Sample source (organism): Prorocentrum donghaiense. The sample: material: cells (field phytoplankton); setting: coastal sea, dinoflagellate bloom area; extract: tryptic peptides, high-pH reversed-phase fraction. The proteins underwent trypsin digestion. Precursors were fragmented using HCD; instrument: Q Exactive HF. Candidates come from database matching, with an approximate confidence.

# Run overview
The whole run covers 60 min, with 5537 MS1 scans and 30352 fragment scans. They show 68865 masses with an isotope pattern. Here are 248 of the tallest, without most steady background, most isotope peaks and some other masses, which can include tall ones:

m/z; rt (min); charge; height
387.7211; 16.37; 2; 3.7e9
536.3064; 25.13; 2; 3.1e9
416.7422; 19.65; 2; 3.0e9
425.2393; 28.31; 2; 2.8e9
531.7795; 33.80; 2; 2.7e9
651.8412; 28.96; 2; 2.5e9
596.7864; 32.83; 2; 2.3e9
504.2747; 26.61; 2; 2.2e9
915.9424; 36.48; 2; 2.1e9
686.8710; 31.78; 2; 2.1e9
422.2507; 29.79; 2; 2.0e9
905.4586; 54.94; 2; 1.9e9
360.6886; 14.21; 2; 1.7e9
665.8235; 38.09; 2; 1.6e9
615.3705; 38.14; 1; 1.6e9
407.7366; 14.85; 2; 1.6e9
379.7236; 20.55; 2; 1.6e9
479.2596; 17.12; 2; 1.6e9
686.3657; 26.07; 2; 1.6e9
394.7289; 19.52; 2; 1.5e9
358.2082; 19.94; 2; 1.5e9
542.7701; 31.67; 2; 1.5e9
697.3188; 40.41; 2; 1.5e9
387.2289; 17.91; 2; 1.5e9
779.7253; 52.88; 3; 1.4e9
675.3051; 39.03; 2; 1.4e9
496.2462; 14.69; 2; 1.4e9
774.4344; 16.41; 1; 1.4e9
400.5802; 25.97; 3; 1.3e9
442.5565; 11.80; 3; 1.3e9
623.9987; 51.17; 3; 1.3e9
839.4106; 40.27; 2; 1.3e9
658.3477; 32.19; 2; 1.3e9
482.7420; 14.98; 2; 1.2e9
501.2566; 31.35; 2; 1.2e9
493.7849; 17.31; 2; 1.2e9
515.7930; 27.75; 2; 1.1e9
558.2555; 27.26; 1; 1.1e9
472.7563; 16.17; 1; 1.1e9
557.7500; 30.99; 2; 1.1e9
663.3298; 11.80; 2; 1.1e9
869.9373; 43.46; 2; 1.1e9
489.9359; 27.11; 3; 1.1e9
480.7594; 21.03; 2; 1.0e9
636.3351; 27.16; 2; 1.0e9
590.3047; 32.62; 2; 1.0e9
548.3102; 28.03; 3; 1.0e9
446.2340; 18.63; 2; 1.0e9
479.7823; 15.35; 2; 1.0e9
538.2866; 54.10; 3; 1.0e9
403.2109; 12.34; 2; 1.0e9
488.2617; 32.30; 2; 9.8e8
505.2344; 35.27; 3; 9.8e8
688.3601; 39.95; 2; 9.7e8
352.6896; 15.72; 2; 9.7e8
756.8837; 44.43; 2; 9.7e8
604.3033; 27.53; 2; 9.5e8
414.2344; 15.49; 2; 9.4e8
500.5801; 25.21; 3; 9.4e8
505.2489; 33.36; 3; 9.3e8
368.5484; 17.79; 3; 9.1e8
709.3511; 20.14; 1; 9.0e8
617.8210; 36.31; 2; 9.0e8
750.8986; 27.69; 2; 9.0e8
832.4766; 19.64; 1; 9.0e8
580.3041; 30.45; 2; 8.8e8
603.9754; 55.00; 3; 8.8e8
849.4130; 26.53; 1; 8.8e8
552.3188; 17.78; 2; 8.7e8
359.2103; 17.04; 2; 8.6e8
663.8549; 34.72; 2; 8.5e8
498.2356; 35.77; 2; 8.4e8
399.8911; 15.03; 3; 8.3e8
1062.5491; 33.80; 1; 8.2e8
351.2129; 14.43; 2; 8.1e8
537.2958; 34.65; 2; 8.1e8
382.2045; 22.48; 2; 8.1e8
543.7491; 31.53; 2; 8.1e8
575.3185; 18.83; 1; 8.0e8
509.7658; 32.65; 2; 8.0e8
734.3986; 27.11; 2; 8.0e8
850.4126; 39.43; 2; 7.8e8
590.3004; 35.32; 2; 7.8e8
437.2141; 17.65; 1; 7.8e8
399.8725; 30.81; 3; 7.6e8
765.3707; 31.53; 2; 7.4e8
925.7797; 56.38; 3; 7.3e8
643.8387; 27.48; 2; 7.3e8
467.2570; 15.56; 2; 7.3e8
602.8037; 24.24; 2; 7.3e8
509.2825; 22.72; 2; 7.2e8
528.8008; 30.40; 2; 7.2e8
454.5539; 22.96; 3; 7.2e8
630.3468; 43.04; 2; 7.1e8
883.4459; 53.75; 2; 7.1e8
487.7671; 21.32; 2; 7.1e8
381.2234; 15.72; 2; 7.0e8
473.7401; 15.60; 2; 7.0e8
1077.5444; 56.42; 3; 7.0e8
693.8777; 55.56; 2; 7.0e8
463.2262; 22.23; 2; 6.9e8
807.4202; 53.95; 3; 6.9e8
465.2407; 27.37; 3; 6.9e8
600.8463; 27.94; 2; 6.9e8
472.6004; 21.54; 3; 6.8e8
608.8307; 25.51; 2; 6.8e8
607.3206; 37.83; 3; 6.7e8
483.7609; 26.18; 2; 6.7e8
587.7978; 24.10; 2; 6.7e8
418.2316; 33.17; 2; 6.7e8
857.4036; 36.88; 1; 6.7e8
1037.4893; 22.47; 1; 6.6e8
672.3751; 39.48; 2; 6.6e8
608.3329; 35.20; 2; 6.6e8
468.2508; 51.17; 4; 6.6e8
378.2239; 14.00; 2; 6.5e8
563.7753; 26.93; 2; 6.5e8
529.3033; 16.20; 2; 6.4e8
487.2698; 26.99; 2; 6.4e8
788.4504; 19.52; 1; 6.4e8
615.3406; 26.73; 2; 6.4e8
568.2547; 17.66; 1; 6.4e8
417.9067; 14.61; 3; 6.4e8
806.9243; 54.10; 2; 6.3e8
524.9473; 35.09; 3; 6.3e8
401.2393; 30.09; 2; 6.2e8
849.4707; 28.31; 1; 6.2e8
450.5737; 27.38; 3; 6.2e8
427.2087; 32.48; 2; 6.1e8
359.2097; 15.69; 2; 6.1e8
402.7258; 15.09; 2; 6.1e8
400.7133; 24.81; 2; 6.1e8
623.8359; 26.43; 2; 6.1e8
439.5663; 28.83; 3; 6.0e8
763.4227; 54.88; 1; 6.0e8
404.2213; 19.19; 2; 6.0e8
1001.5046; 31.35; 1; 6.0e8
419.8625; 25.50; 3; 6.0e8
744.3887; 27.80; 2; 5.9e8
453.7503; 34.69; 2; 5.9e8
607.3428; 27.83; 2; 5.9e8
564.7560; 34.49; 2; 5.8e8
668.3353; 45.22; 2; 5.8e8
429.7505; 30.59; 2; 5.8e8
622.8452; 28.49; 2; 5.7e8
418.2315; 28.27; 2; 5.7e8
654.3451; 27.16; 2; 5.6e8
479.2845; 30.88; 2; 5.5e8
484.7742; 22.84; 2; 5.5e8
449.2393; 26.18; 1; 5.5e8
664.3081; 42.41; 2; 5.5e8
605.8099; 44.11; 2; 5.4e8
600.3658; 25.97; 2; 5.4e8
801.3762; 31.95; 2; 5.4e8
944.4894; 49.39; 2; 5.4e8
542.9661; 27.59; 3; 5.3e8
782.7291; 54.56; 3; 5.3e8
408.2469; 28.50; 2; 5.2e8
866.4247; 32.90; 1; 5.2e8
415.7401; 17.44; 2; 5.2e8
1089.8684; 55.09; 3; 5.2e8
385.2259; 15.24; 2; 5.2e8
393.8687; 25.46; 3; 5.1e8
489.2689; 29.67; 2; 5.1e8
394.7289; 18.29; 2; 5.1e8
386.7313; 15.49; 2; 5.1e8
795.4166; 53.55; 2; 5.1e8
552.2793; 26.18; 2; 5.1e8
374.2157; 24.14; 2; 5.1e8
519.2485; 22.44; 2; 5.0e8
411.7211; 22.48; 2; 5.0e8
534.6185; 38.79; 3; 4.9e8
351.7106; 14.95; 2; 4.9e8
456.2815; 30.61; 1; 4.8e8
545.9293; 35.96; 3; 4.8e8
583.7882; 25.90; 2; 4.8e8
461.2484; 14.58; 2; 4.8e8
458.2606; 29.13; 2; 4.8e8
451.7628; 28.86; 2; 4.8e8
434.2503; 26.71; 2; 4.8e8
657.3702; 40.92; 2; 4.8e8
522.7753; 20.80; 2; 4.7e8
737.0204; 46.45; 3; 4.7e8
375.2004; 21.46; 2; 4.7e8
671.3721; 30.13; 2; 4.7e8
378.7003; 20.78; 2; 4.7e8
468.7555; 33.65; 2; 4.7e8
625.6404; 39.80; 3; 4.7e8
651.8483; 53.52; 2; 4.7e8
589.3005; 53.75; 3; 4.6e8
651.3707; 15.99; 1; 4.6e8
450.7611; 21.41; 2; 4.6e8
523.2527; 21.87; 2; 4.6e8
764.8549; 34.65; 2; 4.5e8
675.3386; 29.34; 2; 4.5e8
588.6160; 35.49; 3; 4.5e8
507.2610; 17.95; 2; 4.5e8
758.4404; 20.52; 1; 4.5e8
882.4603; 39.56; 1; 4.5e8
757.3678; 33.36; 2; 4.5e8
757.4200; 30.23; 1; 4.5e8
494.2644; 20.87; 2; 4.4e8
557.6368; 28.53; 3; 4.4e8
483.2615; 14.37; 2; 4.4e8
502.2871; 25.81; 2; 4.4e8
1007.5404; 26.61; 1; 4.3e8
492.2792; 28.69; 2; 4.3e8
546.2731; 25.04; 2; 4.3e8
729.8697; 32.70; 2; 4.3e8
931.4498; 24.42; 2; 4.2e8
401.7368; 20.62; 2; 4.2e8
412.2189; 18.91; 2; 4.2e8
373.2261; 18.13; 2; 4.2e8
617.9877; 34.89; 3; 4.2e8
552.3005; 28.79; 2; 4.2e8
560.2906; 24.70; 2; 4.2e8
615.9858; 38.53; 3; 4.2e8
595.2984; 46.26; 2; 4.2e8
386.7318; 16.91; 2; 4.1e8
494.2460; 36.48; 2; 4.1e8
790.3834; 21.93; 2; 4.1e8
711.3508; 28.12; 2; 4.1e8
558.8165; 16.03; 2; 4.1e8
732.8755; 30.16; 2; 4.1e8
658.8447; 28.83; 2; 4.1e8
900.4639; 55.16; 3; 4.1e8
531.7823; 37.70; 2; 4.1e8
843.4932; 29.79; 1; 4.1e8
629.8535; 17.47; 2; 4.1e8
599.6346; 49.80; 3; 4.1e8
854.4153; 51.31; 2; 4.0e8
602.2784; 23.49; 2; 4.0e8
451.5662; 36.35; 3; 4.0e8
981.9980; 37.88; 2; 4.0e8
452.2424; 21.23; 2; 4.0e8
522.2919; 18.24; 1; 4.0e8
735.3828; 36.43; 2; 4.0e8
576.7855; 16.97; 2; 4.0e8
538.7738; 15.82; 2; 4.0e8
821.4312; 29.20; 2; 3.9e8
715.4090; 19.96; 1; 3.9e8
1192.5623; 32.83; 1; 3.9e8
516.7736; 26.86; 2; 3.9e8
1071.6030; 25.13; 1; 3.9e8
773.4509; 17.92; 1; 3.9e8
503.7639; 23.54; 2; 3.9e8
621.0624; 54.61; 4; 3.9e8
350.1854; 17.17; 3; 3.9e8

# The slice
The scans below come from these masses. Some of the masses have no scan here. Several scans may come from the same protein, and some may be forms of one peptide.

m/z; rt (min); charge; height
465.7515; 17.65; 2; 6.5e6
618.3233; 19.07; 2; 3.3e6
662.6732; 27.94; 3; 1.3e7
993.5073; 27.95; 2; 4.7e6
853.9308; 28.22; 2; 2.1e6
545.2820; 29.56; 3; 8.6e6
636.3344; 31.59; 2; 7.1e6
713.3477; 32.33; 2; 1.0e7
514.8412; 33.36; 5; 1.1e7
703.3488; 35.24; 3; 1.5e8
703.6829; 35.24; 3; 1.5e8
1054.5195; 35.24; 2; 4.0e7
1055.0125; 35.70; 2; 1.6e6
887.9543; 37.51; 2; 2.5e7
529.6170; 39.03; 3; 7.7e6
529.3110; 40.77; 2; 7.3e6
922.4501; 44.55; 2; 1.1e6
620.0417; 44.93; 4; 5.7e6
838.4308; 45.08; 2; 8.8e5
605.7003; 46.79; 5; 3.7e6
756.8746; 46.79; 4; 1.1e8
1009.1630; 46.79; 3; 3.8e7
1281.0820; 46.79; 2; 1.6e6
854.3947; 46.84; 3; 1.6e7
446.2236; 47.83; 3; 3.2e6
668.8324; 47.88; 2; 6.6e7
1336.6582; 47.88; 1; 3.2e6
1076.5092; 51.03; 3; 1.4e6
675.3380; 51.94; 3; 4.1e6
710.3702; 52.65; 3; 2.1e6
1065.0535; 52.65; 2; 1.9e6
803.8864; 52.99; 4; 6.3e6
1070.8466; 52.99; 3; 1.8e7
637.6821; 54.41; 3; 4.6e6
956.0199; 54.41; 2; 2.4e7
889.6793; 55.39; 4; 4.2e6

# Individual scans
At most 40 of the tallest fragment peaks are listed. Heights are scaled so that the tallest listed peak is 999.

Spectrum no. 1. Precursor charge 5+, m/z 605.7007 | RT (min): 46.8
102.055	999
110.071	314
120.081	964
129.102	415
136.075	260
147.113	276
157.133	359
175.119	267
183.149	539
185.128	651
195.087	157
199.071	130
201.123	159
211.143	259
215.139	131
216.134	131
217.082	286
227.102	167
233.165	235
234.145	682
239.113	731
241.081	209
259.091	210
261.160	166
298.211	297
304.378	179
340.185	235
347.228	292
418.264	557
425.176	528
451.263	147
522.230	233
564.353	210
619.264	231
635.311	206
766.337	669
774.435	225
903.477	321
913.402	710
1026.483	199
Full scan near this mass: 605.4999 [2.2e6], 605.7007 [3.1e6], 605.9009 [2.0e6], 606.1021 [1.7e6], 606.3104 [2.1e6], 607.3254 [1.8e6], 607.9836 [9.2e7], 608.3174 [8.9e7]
Fragment matches: 102.06 (immonium E) | 110.07 (immonium H) | 120.08 (immonium F) | 129.10 (y1-H2O) | 147.11 (y1) | 157.13 (internal IA-CO) | 183.15 (internal PL-CO) | 185.13 (internal IA) | 195.09 (internal HG) | 199.07 (internal SE-H2O) | 201.12 (y4-NH3++) | 211.14 (internal PL) | 216.13 (y2-H2O) | 217.08 (internal SE) | 227.10 (internal EP) | 233.17 (internal LF-CO) | 234.15 (y2) | 239.11 (b2) | 241.08 (internal EE-H2O) | 259.09 (internal EE) | 261.16 (internal LF) | 298.21 (internal IAI) | 340.19 (internal EPL) | 347.23 (y3) | 418.26 (y4) | 425.18 (b4) | 522.23 (b5) | 635.31 (b6) | 774.44 (y7) | 903.48 (y8)
Shortlist:
1. THGEPLFSSHMIDLSEEPLEENIAISK isolated at M+1: very likely, 90%
Protein: fructose-bisphosphate aldolase (PCOR1329_LOCUS50100, A0ABN9UNC9, Prorocentrum cordatum)

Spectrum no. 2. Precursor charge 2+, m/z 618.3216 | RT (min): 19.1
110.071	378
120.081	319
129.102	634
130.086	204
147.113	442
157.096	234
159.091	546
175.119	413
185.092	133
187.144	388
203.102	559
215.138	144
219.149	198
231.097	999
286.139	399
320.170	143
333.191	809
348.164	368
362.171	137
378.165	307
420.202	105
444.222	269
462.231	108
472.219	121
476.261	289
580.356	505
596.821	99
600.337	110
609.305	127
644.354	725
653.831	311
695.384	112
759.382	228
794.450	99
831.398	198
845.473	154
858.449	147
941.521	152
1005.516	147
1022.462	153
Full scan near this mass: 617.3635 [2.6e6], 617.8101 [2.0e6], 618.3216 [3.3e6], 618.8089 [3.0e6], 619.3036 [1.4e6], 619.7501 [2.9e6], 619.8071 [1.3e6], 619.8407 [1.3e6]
Fragment matches: 175.12 (y1) | 420.20 (y4) | 609.31 (parent-NH3++)
Shortlist:
1. RLSSLEEGGMR isolated at M+1: toss-up, 45%
Protein: Nop domain-containing protein (PCOR1329_LOCUS70477, A0ABN9WY98, Prorocentrum cordatum), if the peptide is right

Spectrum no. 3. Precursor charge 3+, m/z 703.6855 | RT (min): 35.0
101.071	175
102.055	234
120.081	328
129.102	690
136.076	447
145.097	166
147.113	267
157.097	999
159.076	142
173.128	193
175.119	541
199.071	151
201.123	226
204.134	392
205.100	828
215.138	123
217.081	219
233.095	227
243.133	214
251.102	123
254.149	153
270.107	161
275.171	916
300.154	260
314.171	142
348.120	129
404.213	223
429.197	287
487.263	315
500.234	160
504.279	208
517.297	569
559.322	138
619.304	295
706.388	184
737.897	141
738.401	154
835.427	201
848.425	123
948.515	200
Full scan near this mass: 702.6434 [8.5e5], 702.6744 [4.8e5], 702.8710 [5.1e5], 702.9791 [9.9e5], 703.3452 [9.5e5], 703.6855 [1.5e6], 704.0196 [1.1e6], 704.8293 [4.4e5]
Fragment matches: 102.06 (immonium E) | 120.08 (immonium F) | 175.12 (y1) | 205.10 (a2) | 233.10 (b2) | 348.12 (b3) | 559.32 (y5) | 706.39 (y6) | 737.90 (y13++) | 738.40 (y13++ isotope) | 835.43 (y7) | 948.52 (y8)
Shortlist:
1. TMDTANPTAEKLEFGVVER isolated at M+1: very likely, 90%
Protein: Proteasome subunit alpha type (PCOR1329_LOCUS57353, A0ABN9VFG5, Prorocentrum cordatum)

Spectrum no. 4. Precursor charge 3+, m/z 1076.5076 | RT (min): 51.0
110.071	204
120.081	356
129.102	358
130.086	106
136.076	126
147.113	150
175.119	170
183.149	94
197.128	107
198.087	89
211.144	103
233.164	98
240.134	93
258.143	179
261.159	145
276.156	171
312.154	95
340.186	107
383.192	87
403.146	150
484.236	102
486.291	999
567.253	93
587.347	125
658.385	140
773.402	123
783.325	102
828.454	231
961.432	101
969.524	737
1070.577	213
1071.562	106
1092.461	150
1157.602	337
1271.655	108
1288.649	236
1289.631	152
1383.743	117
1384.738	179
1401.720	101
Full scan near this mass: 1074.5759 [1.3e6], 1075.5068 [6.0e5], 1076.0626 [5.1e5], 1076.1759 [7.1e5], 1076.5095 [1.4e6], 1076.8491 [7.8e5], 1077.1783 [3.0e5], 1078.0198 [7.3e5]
Fragment matches: 120.08 (immonium F) | 129.10 (y1-H2O) | 130.09 (y1-NH3) | 147.11 (y1) | 183.15 (internal PL-CO) | 197.13 (internal PV) | 211.14 (internal PL) | 233.16 (internal LF-CO) | 240.13 (b2-H2O) | 258.14 (b2) | 261.16 (internal LF) | 276.16 (y2) | 312.15 (internal PVD) | 340.19 (internal PLE) | 383.19 (internal PVDA) | 403.15 (internal GTED) | 484.24 (internal PVDAT) | 486.29 (y4) | 587.35 (y5) | 658.39 (y6) | 773.40 (y7) | 783.33 (b14++) | 961.43 (b8) | 969.52 (y9) | 1070.58 (y10) | 1092.46 (b9) | 1157.60 (y11) | 1288.65 (y12) | 1383.74 (y13-H2O) | 1384.74 (y13-H2O isotope) | 1401.72 (y13)
Shortlist:
1. KEIEEM(+15.99)NAMGTEDALFLMSTPVDATPLEK isolated at M+1: very likely, 95%
Protein: Protein TIC 20 (PCOR1329_LOCUS38722, A0ABN9TFQ4, Prorocentrum cordatum)

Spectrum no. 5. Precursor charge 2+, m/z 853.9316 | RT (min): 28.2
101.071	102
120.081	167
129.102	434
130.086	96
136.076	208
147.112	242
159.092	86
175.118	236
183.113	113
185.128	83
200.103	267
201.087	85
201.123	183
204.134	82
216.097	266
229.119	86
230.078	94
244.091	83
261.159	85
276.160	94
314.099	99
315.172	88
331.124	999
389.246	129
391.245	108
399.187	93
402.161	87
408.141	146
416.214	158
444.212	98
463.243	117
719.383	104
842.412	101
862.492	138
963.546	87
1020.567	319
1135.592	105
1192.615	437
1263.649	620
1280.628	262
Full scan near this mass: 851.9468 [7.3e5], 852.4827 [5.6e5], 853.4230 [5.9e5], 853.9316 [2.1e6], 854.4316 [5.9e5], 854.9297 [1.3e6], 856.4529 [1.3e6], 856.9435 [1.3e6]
Fragment matches: nothing assigned
Shortlist: unassigned

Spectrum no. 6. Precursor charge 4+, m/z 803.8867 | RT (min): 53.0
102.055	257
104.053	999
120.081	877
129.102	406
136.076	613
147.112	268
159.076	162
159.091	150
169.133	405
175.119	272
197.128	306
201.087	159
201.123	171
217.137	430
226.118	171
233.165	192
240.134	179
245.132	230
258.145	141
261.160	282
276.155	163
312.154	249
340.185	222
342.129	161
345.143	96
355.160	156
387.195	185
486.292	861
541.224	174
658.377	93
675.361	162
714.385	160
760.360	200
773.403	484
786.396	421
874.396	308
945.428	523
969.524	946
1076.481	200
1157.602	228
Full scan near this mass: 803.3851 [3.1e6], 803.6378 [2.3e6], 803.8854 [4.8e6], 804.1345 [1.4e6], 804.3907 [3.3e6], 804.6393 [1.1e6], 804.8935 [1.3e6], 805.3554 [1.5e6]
Fragment matches: 102.06 (immonium E) | 104.05 (immonium M) | 120.08 (immonium F) | 129.10 (y1-H2O) | 147.11 (y1) | 159.08 (internal GT) | 169.13 (internal PV-CO) | 197.13 (internal PV) | 217.14 (internal LM-CO) | 233.17 (internal LF-CO) | 240.13 (b2-H2O) | 245.13 (internal LM) | 258.15 (b2) | 261.16 (internal LF) | 276.16 (y2) | 312.15 (internal PVD) | 340.19 (internal PLE) | 486.29 (y4) | 658.38 (y6) | 760.36 (b6) | 773.40 (y7) | 874.40 (b7) | 945.43 (b8) | 969.52 (y9) | 1076.48 (b9) | 1157.60 (y11)
Shortlist:
1. KEIEEMNAMGTEDALFLMSTPVDATPLEK isolated at M+2: very likely, 90%
Protein: Protein TIC 20 (PCOR1329_LOCUS38722, A0ABN9TFQ4, Prorocentrum cordatum)

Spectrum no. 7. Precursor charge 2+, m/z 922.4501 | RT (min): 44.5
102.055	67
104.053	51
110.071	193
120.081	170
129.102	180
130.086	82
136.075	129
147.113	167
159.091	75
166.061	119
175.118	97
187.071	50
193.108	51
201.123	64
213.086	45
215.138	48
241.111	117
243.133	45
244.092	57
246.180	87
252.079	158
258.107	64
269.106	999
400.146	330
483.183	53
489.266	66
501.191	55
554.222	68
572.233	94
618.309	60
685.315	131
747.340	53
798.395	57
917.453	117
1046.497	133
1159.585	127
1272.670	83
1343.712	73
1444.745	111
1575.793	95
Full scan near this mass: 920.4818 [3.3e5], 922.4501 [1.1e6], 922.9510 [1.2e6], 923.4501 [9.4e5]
Fragment matches: nothing assigned
Shortlist: not identified

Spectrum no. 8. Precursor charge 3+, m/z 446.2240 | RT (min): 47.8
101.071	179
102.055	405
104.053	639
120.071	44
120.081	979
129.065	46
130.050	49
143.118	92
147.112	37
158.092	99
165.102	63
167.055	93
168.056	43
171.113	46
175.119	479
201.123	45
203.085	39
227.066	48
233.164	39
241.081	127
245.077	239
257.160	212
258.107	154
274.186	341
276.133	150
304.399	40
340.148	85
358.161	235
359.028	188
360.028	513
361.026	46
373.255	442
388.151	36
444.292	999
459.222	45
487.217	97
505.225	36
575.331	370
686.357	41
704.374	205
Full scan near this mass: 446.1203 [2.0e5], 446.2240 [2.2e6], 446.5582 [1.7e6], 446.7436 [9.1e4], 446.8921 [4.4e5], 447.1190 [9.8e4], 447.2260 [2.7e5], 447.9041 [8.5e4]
Fragment matches: 101.07 (immonium Q) | 102.06 (a1) | 104.05 (immonium M) | 120.08 (immonium F) | 143.12 (internal AV-CO) | 158.09 (y1-NH3) | 171.11 (internal AV) | 175.12 (y1) | 203.09 (internal MA) | 227.07 (b2-H2O) | 245.08 (b2) | 257.16 (y2-NH3) | 258.11 (internal QE) | 274.19 (y2) | 276.13 (internal FQ) | 340.15 (b3-H2O) | 358.16 (b3) | 373.26 (y3) | 444.29 (y4) | 487.22 (b4-H2O) | 505.23 (b4) | 575.33 (y5) | 686.36 (y6-H2O) | 704.37 (y6)
Shortlist:
1. EDLFQEMAVVR: near certain, 99%
Protein: Protein TIC 20 (PCOR1329_LOCUS38722, A0ABN9TFQ4, Prorocentrum cordatum)

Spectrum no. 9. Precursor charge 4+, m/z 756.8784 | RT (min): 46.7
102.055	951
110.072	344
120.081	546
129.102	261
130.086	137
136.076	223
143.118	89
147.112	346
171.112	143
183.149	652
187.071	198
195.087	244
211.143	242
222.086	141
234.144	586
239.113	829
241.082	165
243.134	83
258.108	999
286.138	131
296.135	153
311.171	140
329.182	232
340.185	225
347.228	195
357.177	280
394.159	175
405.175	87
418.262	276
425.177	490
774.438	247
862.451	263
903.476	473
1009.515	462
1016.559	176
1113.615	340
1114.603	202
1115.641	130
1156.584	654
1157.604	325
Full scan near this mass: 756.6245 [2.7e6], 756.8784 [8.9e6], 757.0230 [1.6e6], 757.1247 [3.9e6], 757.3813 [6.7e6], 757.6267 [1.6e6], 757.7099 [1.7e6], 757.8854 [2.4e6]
Fragment matches: 102.06 (immonium E) | 110.07 (immonium H) | 120.08 (immonium F) | 129.10 (y1-H2O) | 130.09 (y1-NH3) | 147.11 (y1) | 183.15 (internal PL-CO) | 187.07 (internal GE) | 195.09 (internal HG) | 211.14 (internal PL) | 234.14 (y2) | 239.11 (b2) | 243.13 (internal LE) | 296.14 (b3) | 340.19 (internal EPL) | 347.23 (y3) | 357.18 (internal ENI) | 418.26 (y4) | 425.18 (b4) | 774.44 (y7) | 903.48 (y8) | 1016.56 (y9) | 1113.62 (y10)
Shortlist:
1. THGEPLFSSHMIDLSEEPLEENIAISK isolated at M+1: very likely, 90%
Protein: fructose-bisphosphate aldolase (PCOR1329_LOCUS50100, A0ABN9UNC9, Prorocentrum cordatum)

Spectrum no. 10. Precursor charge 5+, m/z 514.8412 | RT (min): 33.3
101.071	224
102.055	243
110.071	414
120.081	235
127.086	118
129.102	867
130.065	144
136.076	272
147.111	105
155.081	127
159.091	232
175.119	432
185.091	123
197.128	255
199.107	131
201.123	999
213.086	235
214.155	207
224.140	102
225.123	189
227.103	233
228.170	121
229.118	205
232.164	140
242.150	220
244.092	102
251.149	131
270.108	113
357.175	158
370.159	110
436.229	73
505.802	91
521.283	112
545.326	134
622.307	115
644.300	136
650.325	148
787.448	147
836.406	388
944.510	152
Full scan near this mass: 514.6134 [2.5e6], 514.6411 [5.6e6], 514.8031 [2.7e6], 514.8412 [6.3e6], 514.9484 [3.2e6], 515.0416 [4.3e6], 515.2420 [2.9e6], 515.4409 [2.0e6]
Fragment matches: 102.06 (immonium E) | 110.07 (immonium H) | 159.09 (immonium W) | 175.12 (y1) | 228.17 (b2) | 270.11 (internal PDG) | 521.28 (y4) | 644.30 (b5) | 650.33 (y5) | 836.41 (y6)
Shortlist:
1. VKWDDPDGGPETADLHWESMKR isolated at M+1: very likely, 90%
Protein: S1 motif domain-containing protein (PCOR1329_LOCUS49238, A0ABN9UK49, Prorocentrum cordatum)

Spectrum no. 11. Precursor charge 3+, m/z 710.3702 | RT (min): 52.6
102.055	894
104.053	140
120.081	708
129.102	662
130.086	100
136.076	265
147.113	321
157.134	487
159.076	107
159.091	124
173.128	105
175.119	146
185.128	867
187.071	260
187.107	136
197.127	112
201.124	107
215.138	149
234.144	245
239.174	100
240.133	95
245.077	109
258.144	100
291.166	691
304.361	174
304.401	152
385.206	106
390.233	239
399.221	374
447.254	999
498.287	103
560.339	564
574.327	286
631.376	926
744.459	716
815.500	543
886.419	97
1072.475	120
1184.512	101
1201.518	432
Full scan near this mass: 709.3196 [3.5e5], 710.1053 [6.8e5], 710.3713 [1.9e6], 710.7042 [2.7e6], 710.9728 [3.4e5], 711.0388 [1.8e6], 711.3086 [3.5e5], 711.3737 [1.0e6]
Fragment matches: nothing assigned
Shortlist: unassigned

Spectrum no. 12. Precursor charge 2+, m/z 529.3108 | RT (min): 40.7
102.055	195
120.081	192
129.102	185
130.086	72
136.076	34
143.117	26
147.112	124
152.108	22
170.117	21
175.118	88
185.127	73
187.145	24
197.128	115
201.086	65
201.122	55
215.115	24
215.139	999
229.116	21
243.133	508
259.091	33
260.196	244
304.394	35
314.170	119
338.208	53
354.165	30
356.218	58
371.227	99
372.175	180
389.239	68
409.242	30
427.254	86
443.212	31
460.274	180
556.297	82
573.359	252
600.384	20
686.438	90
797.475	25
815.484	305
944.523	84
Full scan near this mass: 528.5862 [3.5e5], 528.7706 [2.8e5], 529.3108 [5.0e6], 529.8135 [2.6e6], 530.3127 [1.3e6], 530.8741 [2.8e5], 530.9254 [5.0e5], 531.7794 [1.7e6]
Fragment matches: 102.06 (immonium E) | 129.10 (y1-H2O) | 130.09 (y1-NH3) | 147.11 (y1) | 185.13 (internal LA) | 201.12 (y2-NH3) | 215.14 (a2) | 243.13 (b2) | 259.09 (internal EE) | 314.17 (internal ELA) | 338.21 (internal ELL-H2O) | 354.17 (b3-H2O) | 356.22 (internal ELL) | 372.18 (b3) | 427.25 (internal LELA) | 460.27 (y4) | 573.36 (y5) | 686.44 (y6) | 797.48 (y7-H2O) | 815.48 (y7) | 944.52 (y8)
Shortlist:
1. LEELLELAK: very likely, 95%
Protein: fructose-bisphosphate aldolase (PCOR1329_LOCUS50100, A0ABN9UNC9, Prorocentrum cordatum)

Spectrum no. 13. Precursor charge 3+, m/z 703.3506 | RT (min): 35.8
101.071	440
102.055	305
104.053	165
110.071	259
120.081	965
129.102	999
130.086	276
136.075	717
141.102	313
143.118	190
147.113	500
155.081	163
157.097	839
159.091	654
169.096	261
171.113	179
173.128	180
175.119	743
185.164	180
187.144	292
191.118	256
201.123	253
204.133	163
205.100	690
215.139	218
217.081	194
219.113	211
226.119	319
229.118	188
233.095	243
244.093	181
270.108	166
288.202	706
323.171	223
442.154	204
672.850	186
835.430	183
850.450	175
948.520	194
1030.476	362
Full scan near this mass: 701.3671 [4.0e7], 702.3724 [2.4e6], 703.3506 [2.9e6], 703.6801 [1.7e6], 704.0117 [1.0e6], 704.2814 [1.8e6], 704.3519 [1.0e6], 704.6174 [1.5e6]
Fragment matches: 102.06 (immonium E) | 104.05 (immonium M) | 120.08 (immonium F) | 175.12 (y1) | 205.10 (a2) | 233.10 (b2) | 835.43 (y7) | 948.52 (y8)
Shortlist:
1. TMDTANPTAEKLEFGVVER: toss-up, 60%
Protein: Proteasome subunit alpha type (PCOR1329_LOCUS57353, A0ABN9VFG5, Prorocentrum cordatum), if the peptide is right

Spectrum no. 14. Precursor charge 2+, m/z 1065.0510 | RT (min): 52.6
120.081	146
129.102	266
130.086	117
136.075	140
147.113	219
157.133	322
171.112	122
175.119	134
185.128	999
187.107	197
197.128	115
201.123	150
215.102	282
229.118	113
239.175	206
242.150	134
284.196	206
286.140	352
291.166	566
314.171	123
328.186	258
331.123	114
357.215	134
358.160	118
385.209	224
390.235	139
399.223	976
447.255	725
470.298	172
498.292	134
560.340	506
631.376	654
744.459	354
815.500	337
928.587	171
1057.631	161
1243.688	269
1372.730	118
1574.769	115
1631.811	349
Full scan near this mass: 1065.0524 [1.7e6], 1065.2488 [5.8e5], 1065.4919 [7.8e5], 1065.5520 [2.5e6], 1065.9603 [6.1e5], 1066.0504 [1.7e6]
Fragment matches: nothing assigned
Shortlist: no peptide assigned

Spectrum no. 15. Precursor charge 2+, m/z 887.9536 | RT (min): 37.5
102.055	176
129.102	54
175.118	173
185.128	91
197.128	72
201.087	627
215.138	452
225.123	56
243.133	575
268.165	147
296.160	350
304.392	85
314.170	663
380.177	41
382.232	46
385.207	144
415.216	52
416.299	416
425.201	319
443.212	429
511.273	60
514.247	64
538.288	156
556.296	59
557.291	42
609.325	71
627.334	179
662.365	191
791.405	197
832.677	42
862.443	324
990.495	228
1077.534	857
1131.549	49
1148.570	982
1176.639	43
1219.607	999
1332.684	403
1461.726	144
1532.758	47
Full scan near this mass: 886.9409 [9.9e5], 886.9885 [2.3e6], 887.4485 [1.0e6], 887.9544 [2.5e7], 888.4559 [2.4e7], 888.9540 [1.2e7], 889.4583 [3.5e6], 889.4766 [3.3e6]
Fragment matches: nothing assigned
Shortlist: unidentified

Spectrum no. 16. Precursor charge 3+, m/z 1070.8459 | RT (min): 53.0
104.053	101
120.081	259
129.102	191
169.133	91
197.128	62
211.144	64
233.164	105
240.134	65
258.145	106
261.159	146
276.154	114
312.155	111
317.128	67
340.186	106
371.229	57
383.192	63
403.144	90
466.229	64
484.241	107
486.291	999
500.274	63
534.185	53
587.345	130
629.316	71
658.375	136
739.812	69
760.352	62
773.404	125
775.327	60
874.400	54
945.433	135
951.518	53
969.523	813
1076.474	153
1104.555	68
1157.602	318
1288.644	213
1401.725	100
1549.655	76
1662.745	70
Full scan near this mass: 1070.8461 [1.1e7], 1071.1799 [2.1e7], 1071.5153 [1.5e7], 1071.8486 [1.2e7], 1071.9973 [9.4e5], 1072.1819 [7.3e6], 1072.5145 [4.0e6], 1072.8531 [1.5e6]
Fragment matches: 104.05 (immonium M) | 120.08 (immonium F) | 129.10 (y1-H2O) | 169.13 (internal PV-CO) | 197.13 (internal PV) | 211.14 (internal PL) | 233.16 (internal LF-CO) | 240.13 (b2-H2O) | 258.15 (b2) | 261.16 (internal LF) | 276.15 (y2) | 312.16 (internal PVD) | 317.13 (internal MNA) | 340.19 (internal PLE) | 371.23 (b3) | 383.19 (internal PVDA) | 403.14 (internal GTED) | 484.24 (internal PVDAT) | 486.29 (y4) | 500.27 (b4) | 587.35 (y5) | 629.32 (b5) | 658.38 (y6) | 739.81 (b13++) | 760.35 (b6) | 773.40 (y7) | 775.33 (b14++) | 874.40 (b7) | 945.43 (b8) | 951.52 (y9-H2O) | 969.52 (y9) | 1076.47 (b9) | 1157.60 (y11) | 1288.64 (y12) | 1401.73 (y13) | 1549.66 (b14) | 1662.75 (b15)
Shortlist:
1. KEIEEMNAMGTEDALFLMSTPVDATPLEK: near certain, 99%
Protein: Protein TIC 20 (PCOR1329_LOCUS38722, A0ABN9TFQ4, Prorocentrum cordatum)

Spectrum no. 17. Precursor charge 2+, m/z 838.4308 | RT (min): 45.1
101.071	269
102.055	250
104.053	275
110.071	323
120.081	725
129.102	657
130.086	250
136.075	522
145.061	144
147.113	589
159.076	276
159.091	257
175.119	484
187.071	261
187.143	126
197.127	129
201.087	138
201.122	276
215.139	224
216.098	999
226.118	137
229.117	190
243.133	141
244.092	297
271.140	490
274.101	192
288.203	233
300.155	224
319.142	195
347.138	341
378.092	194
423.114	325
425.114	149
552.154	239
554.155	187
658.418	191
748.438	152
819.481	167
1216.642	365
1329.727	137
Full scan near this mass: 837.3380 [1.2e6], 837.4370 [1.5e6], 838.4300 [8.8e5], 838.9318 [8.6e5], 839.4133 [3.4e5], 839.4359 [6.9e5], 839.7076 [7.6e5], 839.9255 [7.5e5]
Fragment matches: 101.07 (immonium Q) | 102.06 (immonium E) | 104.05 (immonium M) | 129.10 (y1-H2O) | 130.09 (y1-NH3) | 147.11 (y1) | 159.08 (b2) | 216.10 (b3) | 300.16 (internal LGE) | 319.14 (a4) | 347.14 (b4) | 658.42 (y6) | 1216.64 (y11) | 1329.73 (y12)
Shortlist:
1. SAGMISDDQLGEILVK: very likely, 90%
Protein: Peptidase C14 caspase domain-containing protein (PCOR1329_LOCUS84938, A0ABN9YFA4, Prorocentrum cordatum)

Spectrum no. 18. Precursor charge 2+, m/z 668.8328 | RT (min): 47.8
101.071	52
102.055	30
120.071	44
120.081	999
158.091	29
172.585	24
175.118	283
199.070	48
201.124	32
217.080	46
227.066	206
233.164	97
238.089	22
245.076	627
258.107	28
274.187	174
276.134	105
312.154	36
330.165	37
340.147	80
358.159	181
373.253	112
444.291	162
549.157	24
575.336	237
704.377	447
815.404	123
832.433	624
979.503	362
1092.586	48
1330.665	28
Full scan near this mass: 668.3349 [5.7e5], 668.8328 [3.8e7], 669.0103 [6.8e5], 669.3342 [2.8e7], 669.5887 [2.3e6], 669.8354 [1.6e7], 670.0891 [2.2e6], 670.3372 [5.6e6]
The same neutral mass as scan 8, at another charge and at about the same time. Shared peaks include that scan's b2, b3, y1, y2, y3, y4, y5 and y6.
Fragment matches: 101.07 (immonium Q) | 102.06 (a1) | 120.08 (immonium F) | 158.09 (y1-NH3) | 175.12 (y1) | 217.08 (a2) | 227.07 (b2-H2O) | 245.08 (b2) | 258.11 (internal QE) | 274.19 (y2) | 276.13 (internal FQ) | 330.17 (a3) | 340.15 (b3-H2O) | 358.16 (b3) | 373.25 (y3) | 444.29 (y4) | 575.34 (y5) | 704.38 (y6) | 815.40 (y7-NH3) | 832.43 (y7) | 979.50 (y8) | 1092.59 (y9)
Shortlist:
1. EDLFQEMAVVR: near certain, 99%
Protein: Protein TIC 20 (PCOR1329_LOCUS38722, A0ABN9TFQ4, Prorocentrum cordatum)

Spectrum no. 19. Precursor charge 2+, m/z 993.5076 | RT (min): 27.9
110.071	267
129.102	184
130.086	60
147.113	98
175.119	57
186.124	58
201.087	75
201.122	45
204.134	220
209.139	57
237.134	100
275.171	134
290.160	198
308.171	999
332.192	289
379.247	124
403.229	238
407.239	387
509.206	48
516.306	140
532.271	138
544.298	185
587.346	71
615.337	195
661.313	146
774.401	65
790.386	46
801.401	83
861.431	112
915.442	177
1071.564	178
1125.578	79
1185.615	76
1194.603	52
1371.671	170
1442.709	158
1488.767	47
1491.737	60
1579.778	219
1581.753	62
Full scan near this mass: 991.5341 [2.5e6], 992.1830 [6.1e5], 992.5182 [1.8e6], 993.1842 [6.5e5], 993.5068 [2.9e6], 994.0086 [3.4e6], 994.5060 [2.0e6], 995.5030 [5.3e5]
Fragment matches: 110.07 (immonium H) | 129.10 (y1-H2O) | 130.09 (y1-NH3) | 147.11 (y1) | 186.12 (y2-H2O) | 204.13 (y2) | 275.17 (y3) | 308.17 (internal VHA) | 332.19 (y4) | 403.23 (y5) | 532.27 (y6) | 661.31 (y7) | 774.40 (y8) | 801.40 (b7) | 861.43 (y9) | 915.44 (b8) | 1071.56 (y11) | 1125.58 (b10) | 1185.62 (y12) | 1194.60 (b11-H2O)
Shortlist:
1. IHVHANENPLSIEEAGAGK: near certain, 99%
Protein: Glutathione-disulfide reductase (PCOR1329_LOCUS68537, A0ABN9WLP2, Prorocentrum cordatum)

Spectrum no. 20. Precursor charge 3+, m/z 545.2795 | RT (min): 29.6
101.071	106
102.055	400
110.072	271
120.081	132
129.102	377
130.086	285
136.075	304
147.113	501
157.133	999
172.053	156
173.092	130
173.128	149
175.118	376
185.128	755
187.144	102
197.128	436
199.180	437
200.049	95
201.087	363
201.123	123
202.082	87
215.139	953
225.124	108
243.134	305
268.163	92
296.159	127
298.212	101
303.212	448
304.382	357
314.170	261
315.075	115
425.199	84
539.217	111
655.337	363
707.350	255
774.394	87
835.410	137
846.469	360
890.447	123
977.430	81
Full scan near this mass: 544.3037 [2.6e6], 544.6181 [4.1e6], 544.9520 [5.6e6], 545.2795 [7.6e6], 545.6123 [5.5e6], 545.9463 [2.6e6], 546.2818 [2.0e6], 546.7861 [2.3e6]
Fragment matches: nothing assigned
Shortlist: not identified

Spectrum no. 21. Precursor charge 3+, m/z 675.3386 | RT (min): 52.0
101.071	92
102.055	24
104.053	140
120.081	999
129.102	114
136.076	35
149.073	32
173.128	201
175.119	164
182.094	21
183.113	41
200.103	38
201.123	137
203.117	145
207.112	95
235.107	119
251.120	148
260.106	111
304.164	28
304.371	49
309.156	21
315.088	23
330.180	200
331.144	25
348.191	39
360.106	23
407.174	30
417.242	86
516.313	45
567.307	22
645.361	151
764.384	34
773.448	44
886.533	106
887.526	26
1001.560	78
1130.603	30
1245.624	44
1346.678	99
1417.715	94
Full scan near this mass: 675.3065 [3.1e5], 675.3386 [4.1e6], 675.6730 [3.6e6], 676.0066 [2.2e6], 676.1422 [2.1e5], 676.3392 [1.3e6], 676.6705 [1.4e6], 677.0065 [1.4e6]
Fragment matches: 101.07 (immonium Q) | 102.06 (immonium E) | 104.05 (immonium M) | 120.08 (immonium F) | 173.13 (a2) | 175.12 (y1) | 183.11 (b2-H2O) | 200.10 (internal QA) | 201.12 (b2) | 207.11 (internal SF-CO) | 235.11 (internal SF) | 260.11 (internal MQ) | 304.16 (y2) | 330.18 (b3-H2O) | 331.14 (internal MQA) | 348.19 (b3) | 407.17 (internal FMQ) | 417.24 (y3) | 516.31 (y4) | 645.36 (y5) | 764.38 (y13-H2O++) | 773.45 (y6) | 886.53 (y7) | 1001.56 (y8) | 1130.60 (y9) | 1245.62 (y10) | 1346.68 (y11) | 1417.72 (y12)
Shortlist:
1. LSFMQATDEDLKEVIER: near certain, 99%
Protein: Uncharacterized protein (PCOR1329_LOCUS49756, A0ABN9UNZ0, Prorocentrum cordatum)

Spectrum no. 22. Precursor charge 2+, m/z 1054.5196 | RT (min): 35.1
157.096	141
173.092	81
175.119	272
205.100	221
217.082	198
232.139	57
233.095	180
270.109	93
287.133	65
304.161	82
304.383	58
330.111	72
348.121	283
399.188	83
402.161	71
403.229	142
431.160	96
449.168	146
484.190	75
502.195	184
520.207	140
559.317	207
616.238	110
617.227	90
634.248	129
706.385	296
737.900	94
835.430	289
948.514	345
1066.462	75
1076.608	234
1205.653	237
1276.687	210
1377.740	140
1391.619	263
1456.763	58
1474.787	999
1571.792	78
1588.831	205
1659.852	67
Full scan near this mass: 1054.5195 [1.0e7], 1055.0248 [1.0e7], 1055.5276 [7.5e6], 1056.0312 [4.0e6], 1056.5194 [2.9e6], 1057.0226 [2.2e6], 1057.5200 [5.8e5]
Fragment matches: 157.10 (internal GV) | 173.09 (internal TA) | 175.12 (y1) | 205.10 (a2) | 217.08 (internal DT) | 233.10 (b2) | 287.13 (y2-NH3) | 304.16 (y2) | 330.11 (b3-H2O) | 348.12 (b3) | 399.19 (internal PTAE) | 402.16 (internal DTAN) | 403.23 (y3) | 431.16 (b4-H2O) | 449.17 (b4) | 502.20 (b5-H2O) | 520.21 (b5) | 559.32 (y5) | 616.24 (b6-H2O) | 617.23 (b6-NH3) | 634.25 (b6) | 706.39 (y6) | 737.90 (y13++) | 835.43 (y7) | 948.51 (y8) | 1076.61 (y9) | 1205.65 (y10) | 1276.69 (y11) | 1377.74 (y12) | 1474.79 (y13) | 1571.79 (y14-NH3) | 1588.83 (y14)
Shortlist:
1. TMDTANPTAEKLEFGVVER: near certain, 99%
Protein: Proteasome subunit alpha type (PCOR1329_LOCUS57353, A0ABN9VFG5, Prorocentrum cordatum)

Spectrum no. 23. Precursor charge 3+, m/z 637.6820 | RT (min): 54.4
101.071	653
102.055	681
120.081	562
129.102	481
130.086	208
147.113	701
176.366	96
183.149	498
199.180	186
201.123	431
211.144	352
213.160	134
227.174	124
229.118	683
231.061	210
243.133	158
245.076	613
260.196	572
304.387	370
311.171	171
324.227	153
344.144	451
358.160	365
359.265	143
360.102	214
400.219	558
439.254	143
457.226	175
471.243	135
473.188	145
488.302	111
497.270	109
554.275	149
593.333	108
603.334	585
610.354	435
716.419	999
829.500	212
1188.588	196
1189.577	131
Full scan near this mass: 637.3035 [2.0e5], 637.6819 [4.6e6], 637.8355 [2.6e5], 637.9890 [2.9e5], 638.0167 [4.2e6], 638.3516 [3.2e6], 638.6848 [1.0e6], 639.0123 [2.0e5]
Fragment matches: 101.07 (immonium Q) | 102.06 (immonium E) | 129.10 (y1-H2O) | 130.09 (y1-NH3) | 147.11 (y1) | 183.15 (internal PI-CO) | 199.18 (internal II-CO) | 201.12 (b2) | 211.14 (internal PI) | 213.16 (internal VL) | 227.17 (internal II) | 229.12 (internal ID) | 231.06 (internal DD) | 243.13 (internal EL) | 245.08 (internal DE) | 260.20 (y2) | 311.17 (b3-H2O) | 324.23 (internal PII) | 344.14 (internal IDD) | 358.16 (internal DEL) | 359.27 (y3) | 360.10 (internal DDE) | 400.22 (b4) | 439.25 (internal PIID) | 457.23 (internal IIDD) | 471.24 (internal DELL) | 473.19 (internal IDDE) | 488.30 (y4) | 497.27 (b5) | 593.33 (b6-NH3) | 603.33 (y5) | 610.35 (b6) | 716.42 (y6) | 829.50 (y7) | 1188.59 (y10)
Shortlist:
1. LSQAPIIDDELLDEVLK: near certain, 99%
Protein: Signal recognition particle 54 kDa protein (PCOR1329_LOCUS38643, A0ABN9TFN8, Prorocentrum cordatum)

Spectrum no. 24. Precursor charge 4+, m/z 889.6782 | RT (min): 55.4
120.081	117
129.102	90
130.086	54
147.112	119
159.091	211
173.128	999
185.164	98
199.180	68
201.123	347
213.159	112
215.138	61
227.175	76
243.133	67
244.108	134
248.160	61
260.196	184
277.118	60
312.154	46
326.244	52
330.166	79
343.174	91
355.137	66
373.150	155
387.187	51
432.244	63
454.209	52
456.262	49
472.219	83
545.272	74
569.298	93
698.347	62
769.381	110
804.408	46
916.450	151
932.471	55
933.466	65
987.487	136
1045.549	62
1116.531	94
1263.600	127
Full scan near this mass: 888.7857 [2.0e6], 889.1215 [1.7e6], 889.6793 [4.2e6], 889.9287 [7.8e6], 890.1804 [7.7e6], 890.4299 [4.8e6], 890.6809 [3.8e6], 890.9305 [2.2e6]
Fragment matches: 120.08 (immonium F) | 129.10 (y1-H2O) | 130.09 (y1-NH3) | 147.11 (y1) | 159.09 (immonium W) | 173.13 (a2) | 185.16 (internal VI-CO) | 199.18 (internal II-CO) | 201.12 (b2) | 213.16 (internal VI) | 215.14 (internal IE-CO) | 227.18 (internal II) | 243.13 (internal IE) | 244.11 (internal GW) | 260.20 (y2) | 277.12 (internal FE) | 312.15 (b3-H2O) | 326.24 (internal VII) | 330.17 (b3) | 343.17 (internal GWV) | 355.14 (internal EGW-H2O) | 373.15 (internal EGW) | 387.19 (b4) | 432.24 (y4) | 456.26 (internal GWVI) | 472.22 (internal EGWV) | 569.30 (y5) | 698.35 (y6) | 769.38 (y7) | 916.45 (y8) | 987.49 (y9) | 1116.53 (y10) | 1263.60 (y11)
Shortlist:
1. SIEGWVIIVSGVHEEAQEDDVFEAFAEHGDIK: very likely, 90%
Protein: RRM domain-containing protein (PCOR1329_LOCUS23804, A0ABN9RU97, Prorocentrum cordatum)

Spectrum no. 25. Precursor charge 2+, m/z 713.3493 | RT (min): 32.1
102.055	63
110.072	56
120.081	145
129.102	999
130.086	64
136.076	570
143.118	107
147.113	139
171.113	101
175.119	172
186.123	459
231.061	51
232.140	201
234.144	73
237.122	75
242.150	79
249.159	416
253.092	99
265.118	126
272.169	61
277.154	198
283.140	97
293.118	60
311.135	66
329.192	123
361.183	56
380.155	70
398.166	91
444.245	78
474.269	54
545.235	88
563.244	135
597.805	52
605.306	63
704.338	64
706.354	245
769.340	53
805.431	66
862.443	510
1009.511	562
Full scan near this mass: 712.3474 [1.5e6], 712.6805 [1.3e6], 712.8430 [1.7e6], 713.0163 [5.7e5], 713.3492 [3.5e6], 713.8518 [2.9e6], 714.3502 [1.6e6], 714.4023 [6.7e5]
Fragment matches: 102.06 (immonium E) | 120.08 (immonium F) | 175.12 (y1) | 231.06 (b2) | 232.14 (y2) | 361.18 (y3) | 398.17 (b4-H2O) | 474.27 (y4) | 545.24 (b5-H2O) | 563.24 (b5) | 605.31 (y5) | 704.34 (parent-NH3++) | 706.35 (y6) | 862.44 (y8) | 1009.51 (y9)
Shortlist:
1. DDGKFGVTMIEGR isolated at M+1: near certain, 99%
Protein: S1 motif domain-containing protein (PCOR1329_LOCUS49238, A0ABN9UK49, Prorocentrum cordatum)

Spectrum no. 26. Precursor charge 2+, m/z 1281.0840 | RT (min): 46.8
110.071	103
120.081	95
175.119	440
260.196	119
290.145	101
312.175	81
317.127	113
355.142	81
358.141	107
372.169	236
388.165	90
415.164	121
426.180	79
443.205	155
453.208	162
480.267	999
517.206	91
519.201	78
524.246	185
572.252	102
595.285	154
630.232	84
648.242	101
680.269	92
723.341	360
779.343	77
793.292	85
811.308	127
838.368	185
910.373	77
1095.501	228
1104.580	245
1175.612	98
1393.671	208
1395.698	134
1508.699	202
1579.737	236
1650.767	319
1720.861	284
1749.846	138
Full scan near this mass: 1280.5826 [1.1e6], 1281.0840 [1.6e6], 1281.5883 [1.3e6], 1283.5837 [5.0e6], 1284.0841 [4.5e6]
Fragment matches: 175.12 (y1) | 290.15 (y2) | 317.13 (b4) | 453.21 (y3) | 519.20 (b6) | 524.25 (y4) | 595.29 (y5) | 630.23 (b7-H2O) | 648.24 (b7) | 723.34 (y6) | 793.29 (b8-H2O) | 811.31 (b8) | 838.37 (y7) | 910.37 (b9) | 1095.50 (y10) | 1393.67 (y13) | 1508.70 (y14) | 1579.74 (y15) | 1650.77 (y16) | 1749.85 (y17)
Shortlist:
1. MGAGMAEYVAADLGQGTVDQAAYDR isolated at M+1: near certain, 99%
Protein: isopentenyl-diphosphate Delta-isomerase (PCOR1329_LOCUS38238, A0ABN9TE63, Prorocentrum cordatum)

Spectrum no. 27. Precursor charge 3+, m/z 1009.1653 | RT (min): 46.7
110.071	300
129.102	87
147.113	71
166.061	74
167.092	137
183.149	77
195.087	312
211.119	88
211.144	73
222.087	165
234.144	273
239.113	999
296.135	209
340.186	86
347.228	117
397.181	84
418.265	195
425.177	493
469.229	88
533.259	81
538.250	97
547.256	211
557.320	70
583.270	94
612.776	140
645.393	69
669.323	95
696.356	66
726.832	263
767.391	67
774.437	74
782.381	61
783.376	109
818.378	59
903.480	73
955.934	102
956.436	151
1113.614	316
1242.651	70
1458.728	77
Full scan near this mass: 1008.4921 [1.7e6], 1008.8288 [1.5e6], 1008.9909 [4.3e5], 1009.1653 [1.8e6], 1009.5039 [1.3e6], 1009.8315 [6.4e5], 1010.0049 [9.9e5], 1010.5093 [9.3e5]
Fragment matches: 110.07 (immonium H) | 129.10 (y1-H2O) | 147.11 (y1) | 167.09 (internal HG-CO) | 183.15 (internal PL-CO) | 195.09 (internal HG) | 211.12 (a2) | 211.14 (internal PL) | 234.14 (y2) | 239.11 (b2) | 296.14 (b3) | 340.19 (internal EPL) | 347.23 (y3) | 397.18 (a4) | 418.27 (y4) | 425.18 (b4) | 469.23 (internal EEPL) | 538.25 (b10-H2O++) | 547.26 (b10++) | 583.27 (internal PLEEN) | 612.78 (b11++) | 645.39 (y6) | 669.32 (b12++) | 696.36 (internal PLEENI) | 726.83 (b13++) | 774.44 (y7) | 782.38 (b7) | 783.38 (b14++) | 903.48 (y8) | 955.93 (b17++) | 956.44 (b17++ isotope) | 1113.61 (y10) | 1242.65 (y11) | 1458.73 (y13)
Shortlist:
1. THGEPLFSSHMIDLSEEPLEENIAISK isolated at M+2: near certain, 99%
Protein: fructose-bisphosphate aldolase (PCOR1329_LOCUS50100, A0ABN9UNC9, Prorocentrum cordatum)

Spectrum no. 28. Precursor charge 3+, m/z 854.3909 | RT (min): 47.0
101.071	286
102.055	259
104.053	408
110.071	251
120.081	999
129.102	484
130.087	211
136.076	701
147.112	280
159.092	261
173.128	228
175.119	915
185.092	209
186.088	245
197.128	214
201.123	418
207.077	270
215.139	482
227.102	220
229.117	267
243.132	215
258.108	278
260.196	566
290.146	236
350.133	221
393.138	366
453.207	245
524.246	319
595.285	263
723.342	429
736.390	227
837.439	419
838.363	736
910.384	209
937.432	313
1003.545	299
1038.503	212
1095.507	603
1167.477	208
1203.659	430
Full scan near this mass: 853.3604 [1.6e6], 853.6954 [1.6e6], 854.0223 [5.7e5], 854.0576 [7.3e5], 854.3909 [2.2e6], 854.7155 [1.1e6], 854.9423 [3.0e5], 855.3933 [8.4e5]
Fragment matches: 101.07 (immonium Q) | 102.06 (immonium E) | 104.05 (immonium M) | 136.08 (immonium Y) | 173.13 (internal TV-CO) | 175.12 (y1) | 186.09 (internal GQ) | 201.12 (internal TV) | 229.12 (internal DL) | 258.11 (internal AAD) | 290.15 (y2) | 350.13 (internal AYD) | 453.21 (y3) | 524.25 (y4) | 595.29 (y5) | 723.34 (y6) | 838.36 (y7) | 910.38 (b9) | 937.43 (y8) | 1038.50 (y9) | 1095.51 (y10) | 1167.48 (b12)
Shortlist:
1. MGAGMAEYVAADLGQGTVDQAAYDR isolated at M+1: near certain, 98%
Protein: isopentenyl-diphosphate Delta-isomerase (PCOR1329_LOCUS38238, A0ABN9TE63, Prorocentrum cordatum)

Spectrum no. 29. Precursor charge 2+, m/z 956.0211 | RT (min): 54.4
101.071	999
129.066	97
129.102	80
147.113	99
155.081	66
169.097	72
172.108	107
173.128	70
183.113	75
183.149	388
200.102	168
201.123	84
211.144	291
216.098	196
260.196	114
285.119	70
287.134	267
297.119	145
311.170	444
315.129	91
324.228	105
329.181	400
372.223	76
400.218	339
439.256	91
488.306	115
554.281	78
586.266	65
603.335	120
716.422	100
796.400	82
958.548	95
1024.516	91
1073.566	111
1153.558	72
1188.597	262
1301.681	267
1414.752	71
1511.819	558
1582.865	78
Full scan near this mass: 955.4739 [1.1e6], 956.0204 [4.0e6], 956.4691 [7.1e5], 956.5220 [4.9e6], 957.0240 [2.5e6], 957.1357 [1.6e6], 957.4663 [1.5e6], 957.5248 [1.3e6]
Same neutral mass as scan 23, in a different charge state and at about the same time. The peaks in common include that scan's b2, b4, y1, y2, y4, y5, y6 and y10.
Fragment matches: 101.07 (immonium Q) | 129.10 (y1-H2O) | 147.11 (y1) | 169.10 (internal AP) | 172.11 (internal QA-CO) | 173.13 (a2) | 183.11 (b2-H2O) | 183.15 (internal PI-CO) | 200.10 (internal QA) | 201.12 (b2) | 211.14 (internal PI) | 216.10 (internal SQ) | 260.20 (y2) | 287.13 (internal SQA) | 311.17 (b3-H2O) | 324.23 (internal PII) | 329.18 (b3) | 372.22 (a4) | 400.22 (b4) | 439.26 (internal PIID) | 488.31 (y4) | 554.28 (internal PIIDD) | 603.34 (y5) | 716.42 (y6) | 958.55 (y8) | 1073.57 (y9) | 1188.60 (y10) | 1301.68 (y11) | 1511.82 (y13) | 1582.87 (y14)
Shortlist:
1. LSQAPIIDDELLDEVLK: near certain, 99%
Protein: Signal recognition particle 54 kDa protein (PCOR1329_LOCUS38643, A0ABN9TFN8, Prorocentrum cordatum)

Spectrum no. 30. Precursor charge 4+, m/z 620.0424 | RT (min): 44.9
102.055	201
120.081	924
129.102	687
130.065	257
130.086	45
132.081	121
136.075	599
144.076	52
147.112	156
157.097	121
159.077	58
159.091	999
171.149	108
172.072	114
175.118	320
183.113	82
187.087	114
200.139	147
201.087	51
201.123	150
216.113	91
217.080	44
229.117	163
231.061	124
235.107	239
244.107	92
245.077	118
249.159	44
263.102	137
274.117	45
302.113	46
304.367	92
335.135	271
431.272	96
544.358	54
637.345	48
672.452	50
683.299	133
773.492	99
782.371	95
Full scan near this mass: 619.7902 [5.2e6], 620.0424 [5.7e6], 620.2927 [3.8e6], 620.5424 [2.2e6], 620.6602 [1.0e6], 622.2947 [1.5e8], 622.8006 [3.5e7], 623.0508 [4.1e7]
Fragment matches: 102.06 (immonium E) | 120.08 (immonium F) | 136.08 (immonium Y) | 144.08 (a2) | 159.09 (immonium W) | 172.07 (b2) | 175.12 (y1) | 201.12 (internal ID-CO) | 216.11 (internal GW-CO) | 217.08 (internal DE-CO) | 229.12 (internal ID) | 231.06 (internal DD) | 235.11 (internal DF-CO) | 244.11 (internal GW) | 245.08 (internal DE) | 263.10 (internal DF) | 274.12 (internal WD-CO) | 302.11 (internal WD) | 335.14 (b3) | 431.27 (y3) | 544.36 (y4) | 672.45 (y5) | 773.49 (y6)
Shortlist:
1. NGYIDFGWDDFDEETKLQKR isolated at M+1: very likely, 90%
Protein: Chlorophyll a-b binding protein, chloroplastic (PMIC02512_LOCUS2094, A0A7S2X5W4, Prorocentrum micans)

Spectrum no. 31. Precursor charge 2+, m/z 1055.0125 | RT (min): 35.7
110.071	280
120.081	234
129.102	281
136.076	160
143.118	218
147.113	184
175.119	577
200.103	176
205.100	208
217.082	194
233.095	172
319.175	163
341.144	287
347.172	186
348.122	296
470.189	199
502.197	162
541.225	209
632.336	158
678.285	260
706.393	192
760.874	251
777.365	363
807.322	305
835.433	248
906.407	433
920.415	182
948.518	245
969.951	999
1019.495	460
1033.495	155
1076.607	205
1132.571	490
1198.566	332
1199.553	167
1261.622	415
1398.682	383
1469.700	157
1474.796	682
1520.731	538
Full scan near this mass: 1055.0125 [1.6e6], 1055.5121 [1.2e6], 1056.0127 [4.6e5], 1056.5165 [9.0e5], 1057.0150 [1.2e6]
Compared with scan 22, the neutral mass is about 0.99 Da heavier. The peaks in common include scan 22's b2, b3, y1, y6, y7, y8, y9 and y13.
Fragment matches: 120.08 (immonium F) | 175.12 (y1) | 205.10 (a2) | 233.10 (b2) | 348.12 (b3) | 502.20 (b5-H2O) | 706.39 (y6) | 835.43 (y7) | 948.52 (y8) | 1076.61 (y9) | 1474.80 (y13)
Shortlist:
1. TMDTAN(+0.98)PTAEKLEFGVVER: likely, 75%
2. TMDTANPTAEKLEFGVVER isolated at M+1: long shot, 15%
Either deamidation, or the instrument picked a heavier isotope.
Protein: Proteasome subunit alpha type (PCOR1329_LOCUS57353, A0ABN9VFG5, Prorocentrum cordatum)

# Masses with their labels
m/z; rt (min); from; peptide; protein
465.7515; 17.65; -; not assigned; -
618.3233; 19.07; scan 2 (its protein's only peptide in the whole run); RLSSLEEGGMR isolated at M+1 (only a guess); Nop domain-containing protein (A0ABN9WY98), if the peptide is right (rests on one peptide)
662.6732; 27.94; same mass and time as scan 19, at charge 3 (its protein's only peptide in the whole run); IHVHANENPLSIEEAGAGK; Glutathione-disulfide reductase (A0ABN9WLP2) (rests on one peptide)
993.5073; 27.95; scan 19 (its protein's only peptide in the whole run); IHVHANENPLSIEEAGAGK; Glutathione-disulfide reductase (A0ABN9WLP2) (rests on one peptide)
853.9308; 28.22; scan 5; not assigned; -
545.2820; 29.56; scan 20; not assigned; -
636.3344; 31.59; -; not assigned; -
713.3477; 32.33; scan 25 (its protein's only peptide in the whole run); DDGKFGVTMIEGR isolated at M+1; S1 motif domain-containing protein (A0ABN9UK49) (rests on one peptide)
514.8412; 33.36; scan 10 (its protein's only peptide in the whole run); VKWDDPDGGPETADLHWESMKR isolated at M+1; S1 motif domain-containing protein (A0ABN9UK49) (rests on one peptide)
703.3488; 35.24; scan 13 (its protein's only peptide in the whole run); TMDTANPTAEKLEFGVVER (uncertain); Proteasome subunit alpha type (A0ABN9VFG5), if the peptide is right (rests on one peptide)
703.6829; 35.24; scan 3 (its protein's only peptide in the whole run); TMDTANPTAEKLEFGVVER isolated at M+1; Proteasome subunit alpha type (A0ABN9VFG5) (rests on one peptide)
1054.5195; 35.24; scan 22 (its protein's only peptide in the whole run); TMDTANPTAEKLEFGVVER; Proteasome subunit alpha type (A0ABN9VFG5) (rests on one peptide)
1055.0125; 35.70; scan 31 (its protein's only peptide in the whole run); TMDTAN(+0.98)PTAEKLEFGVVER (uncertain); Proteasome subunit alpha type (A0ABN9VFG5) (rests on one peptide)
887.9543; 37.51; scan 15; not assigned; -
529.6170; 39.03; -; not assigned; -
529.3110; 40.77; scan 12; LEELLELAK; fructose-bisphosphate aldolase (A0ABN9UNC9)
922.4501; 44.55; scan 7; not assigned; -
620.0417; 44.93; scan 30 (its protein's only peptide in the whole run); NGYIDFGWDDFDEETKLQKR isolated at M+1; Chlorophyll a-b binding protein, chloroplastic (A0A7S2X5W4) (rests on one peptide)
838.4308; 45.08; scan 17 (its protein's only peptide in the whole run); SAGMISDDQLGEILVK; Peptidase C14 caspase domain-containing protein (A0ABN9YFA4) (rests on one peptide)
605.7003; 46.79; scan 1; THGEPLFSSHMIDLSEEPLEENIAISK isolated at M+1; fructose-bisphosphate aldolase (A0ABN9UNC9)
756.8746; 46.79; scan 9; THGEPLFSSHMIDLSEEPLEENIAISK isolated at M+1; fructose-bisphosphate aldolase (A0ABN9UNC9)
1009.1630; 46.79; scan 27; THGEPLFSSHMIDLSEEPLEENIAISK isolated at M+2; fructose-bisphosphate aldolase (A0ABN9UNC9)
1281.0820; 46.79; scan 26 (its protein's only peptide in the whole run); MGAGMAEYVAADLGQGTVDQAAYDR isolated at M+1; isopentenyl-diphosphate Delta-isomerase (A0ABN9TE63) (rests on one peptide)
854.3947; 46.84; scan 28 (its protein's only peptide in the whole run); MGAGMAEYVAADLGQGTVDQAAYDR isolated at M+1; isopentenyl-diphosphate Delta-isomerase (A0ABN9TE63) (rests on one peptide)
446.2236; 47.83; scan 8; EDLFQEMAVVR; Protein TIC 20 (A0ABN9TFQ4)
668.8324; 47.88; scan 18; EDLFQEMAVVR; Protein TIC 20 (A0ABN9TFQ4)
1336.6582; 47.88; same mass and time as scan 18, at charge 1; EDLFQEMAVVR; Protein TIC 20 (A0ABN9TFQ4)
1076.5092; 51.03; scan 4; KEIEEM(+15.99)NAMGTEDALFLMSTPVDATPLEK isolated at M+1; Protein TIC 20 (A0ABN9TFQ4)
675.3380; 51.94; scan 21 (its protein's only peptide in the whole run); LSFMQATDEDLKEVIER; Uncharacterized protein (A0ABN9UNZ0) (rests on one peptide)
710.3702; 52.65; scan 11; not assigned; -
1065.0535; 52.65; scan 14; not assigned; -
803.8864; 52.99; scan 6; KEIEEMNAMGTEDALFLMSTPVDATPLEK isolated at M+2; Protein TIC 20 (A0ABN9TFQ4)
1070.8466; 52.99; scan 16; KEIEEMNAMGTEDALFLMSTPVDATPLEK; Protein TIC 20 (A0ABN9TFQ4)
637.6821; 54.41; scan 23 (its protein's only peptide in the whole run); LSQAPIIDDELLDEVLK; Signal recognition particle 54 kDa protein (A0ABN9TFN8) (rests on one peptide)
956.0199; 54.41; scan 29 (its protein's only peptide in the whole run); LSQAPIIDDELLDEVLK; Signal recognition particle 54 kDa protein (A0ABN9TFN8) (rests on one peptide)
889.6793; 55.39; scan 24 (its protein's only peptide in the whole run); SIEGWVIIVSGVHEEAQEDDVFEAFAEHGDIK; RRM domain-containing protein (A0ABN9RU97) (rests on one peptide)

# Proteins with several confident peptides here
- Scans 1, 9, 12 and 27: 2 peptides of fructose-bisphosphate aldolase (PCOR1329_LOCUS50100, A0ABN9UNC9, Prorocentrum cordatum). These scans cover residues 122-130 and 1222-1248 of its 1472 residues.
- Scans 4, 6, 8, 16 and 18: 2 peptides of Protein TIC 20 (PCOR1329_LOCUS38722, A0ABN9TFQ4, Prorocentrum cordatum). These scans cover residues 569-579 and 620-648 of its 846 residues.
- Scans 10 and 25: 2 peptides of S1 motif domain-containing protein (PCOR1329_LOCUS49238, A0ABN9UK49, Prorocentrum cordatum). These scans cover residues 39-60 and 190-202 of its 402 residues.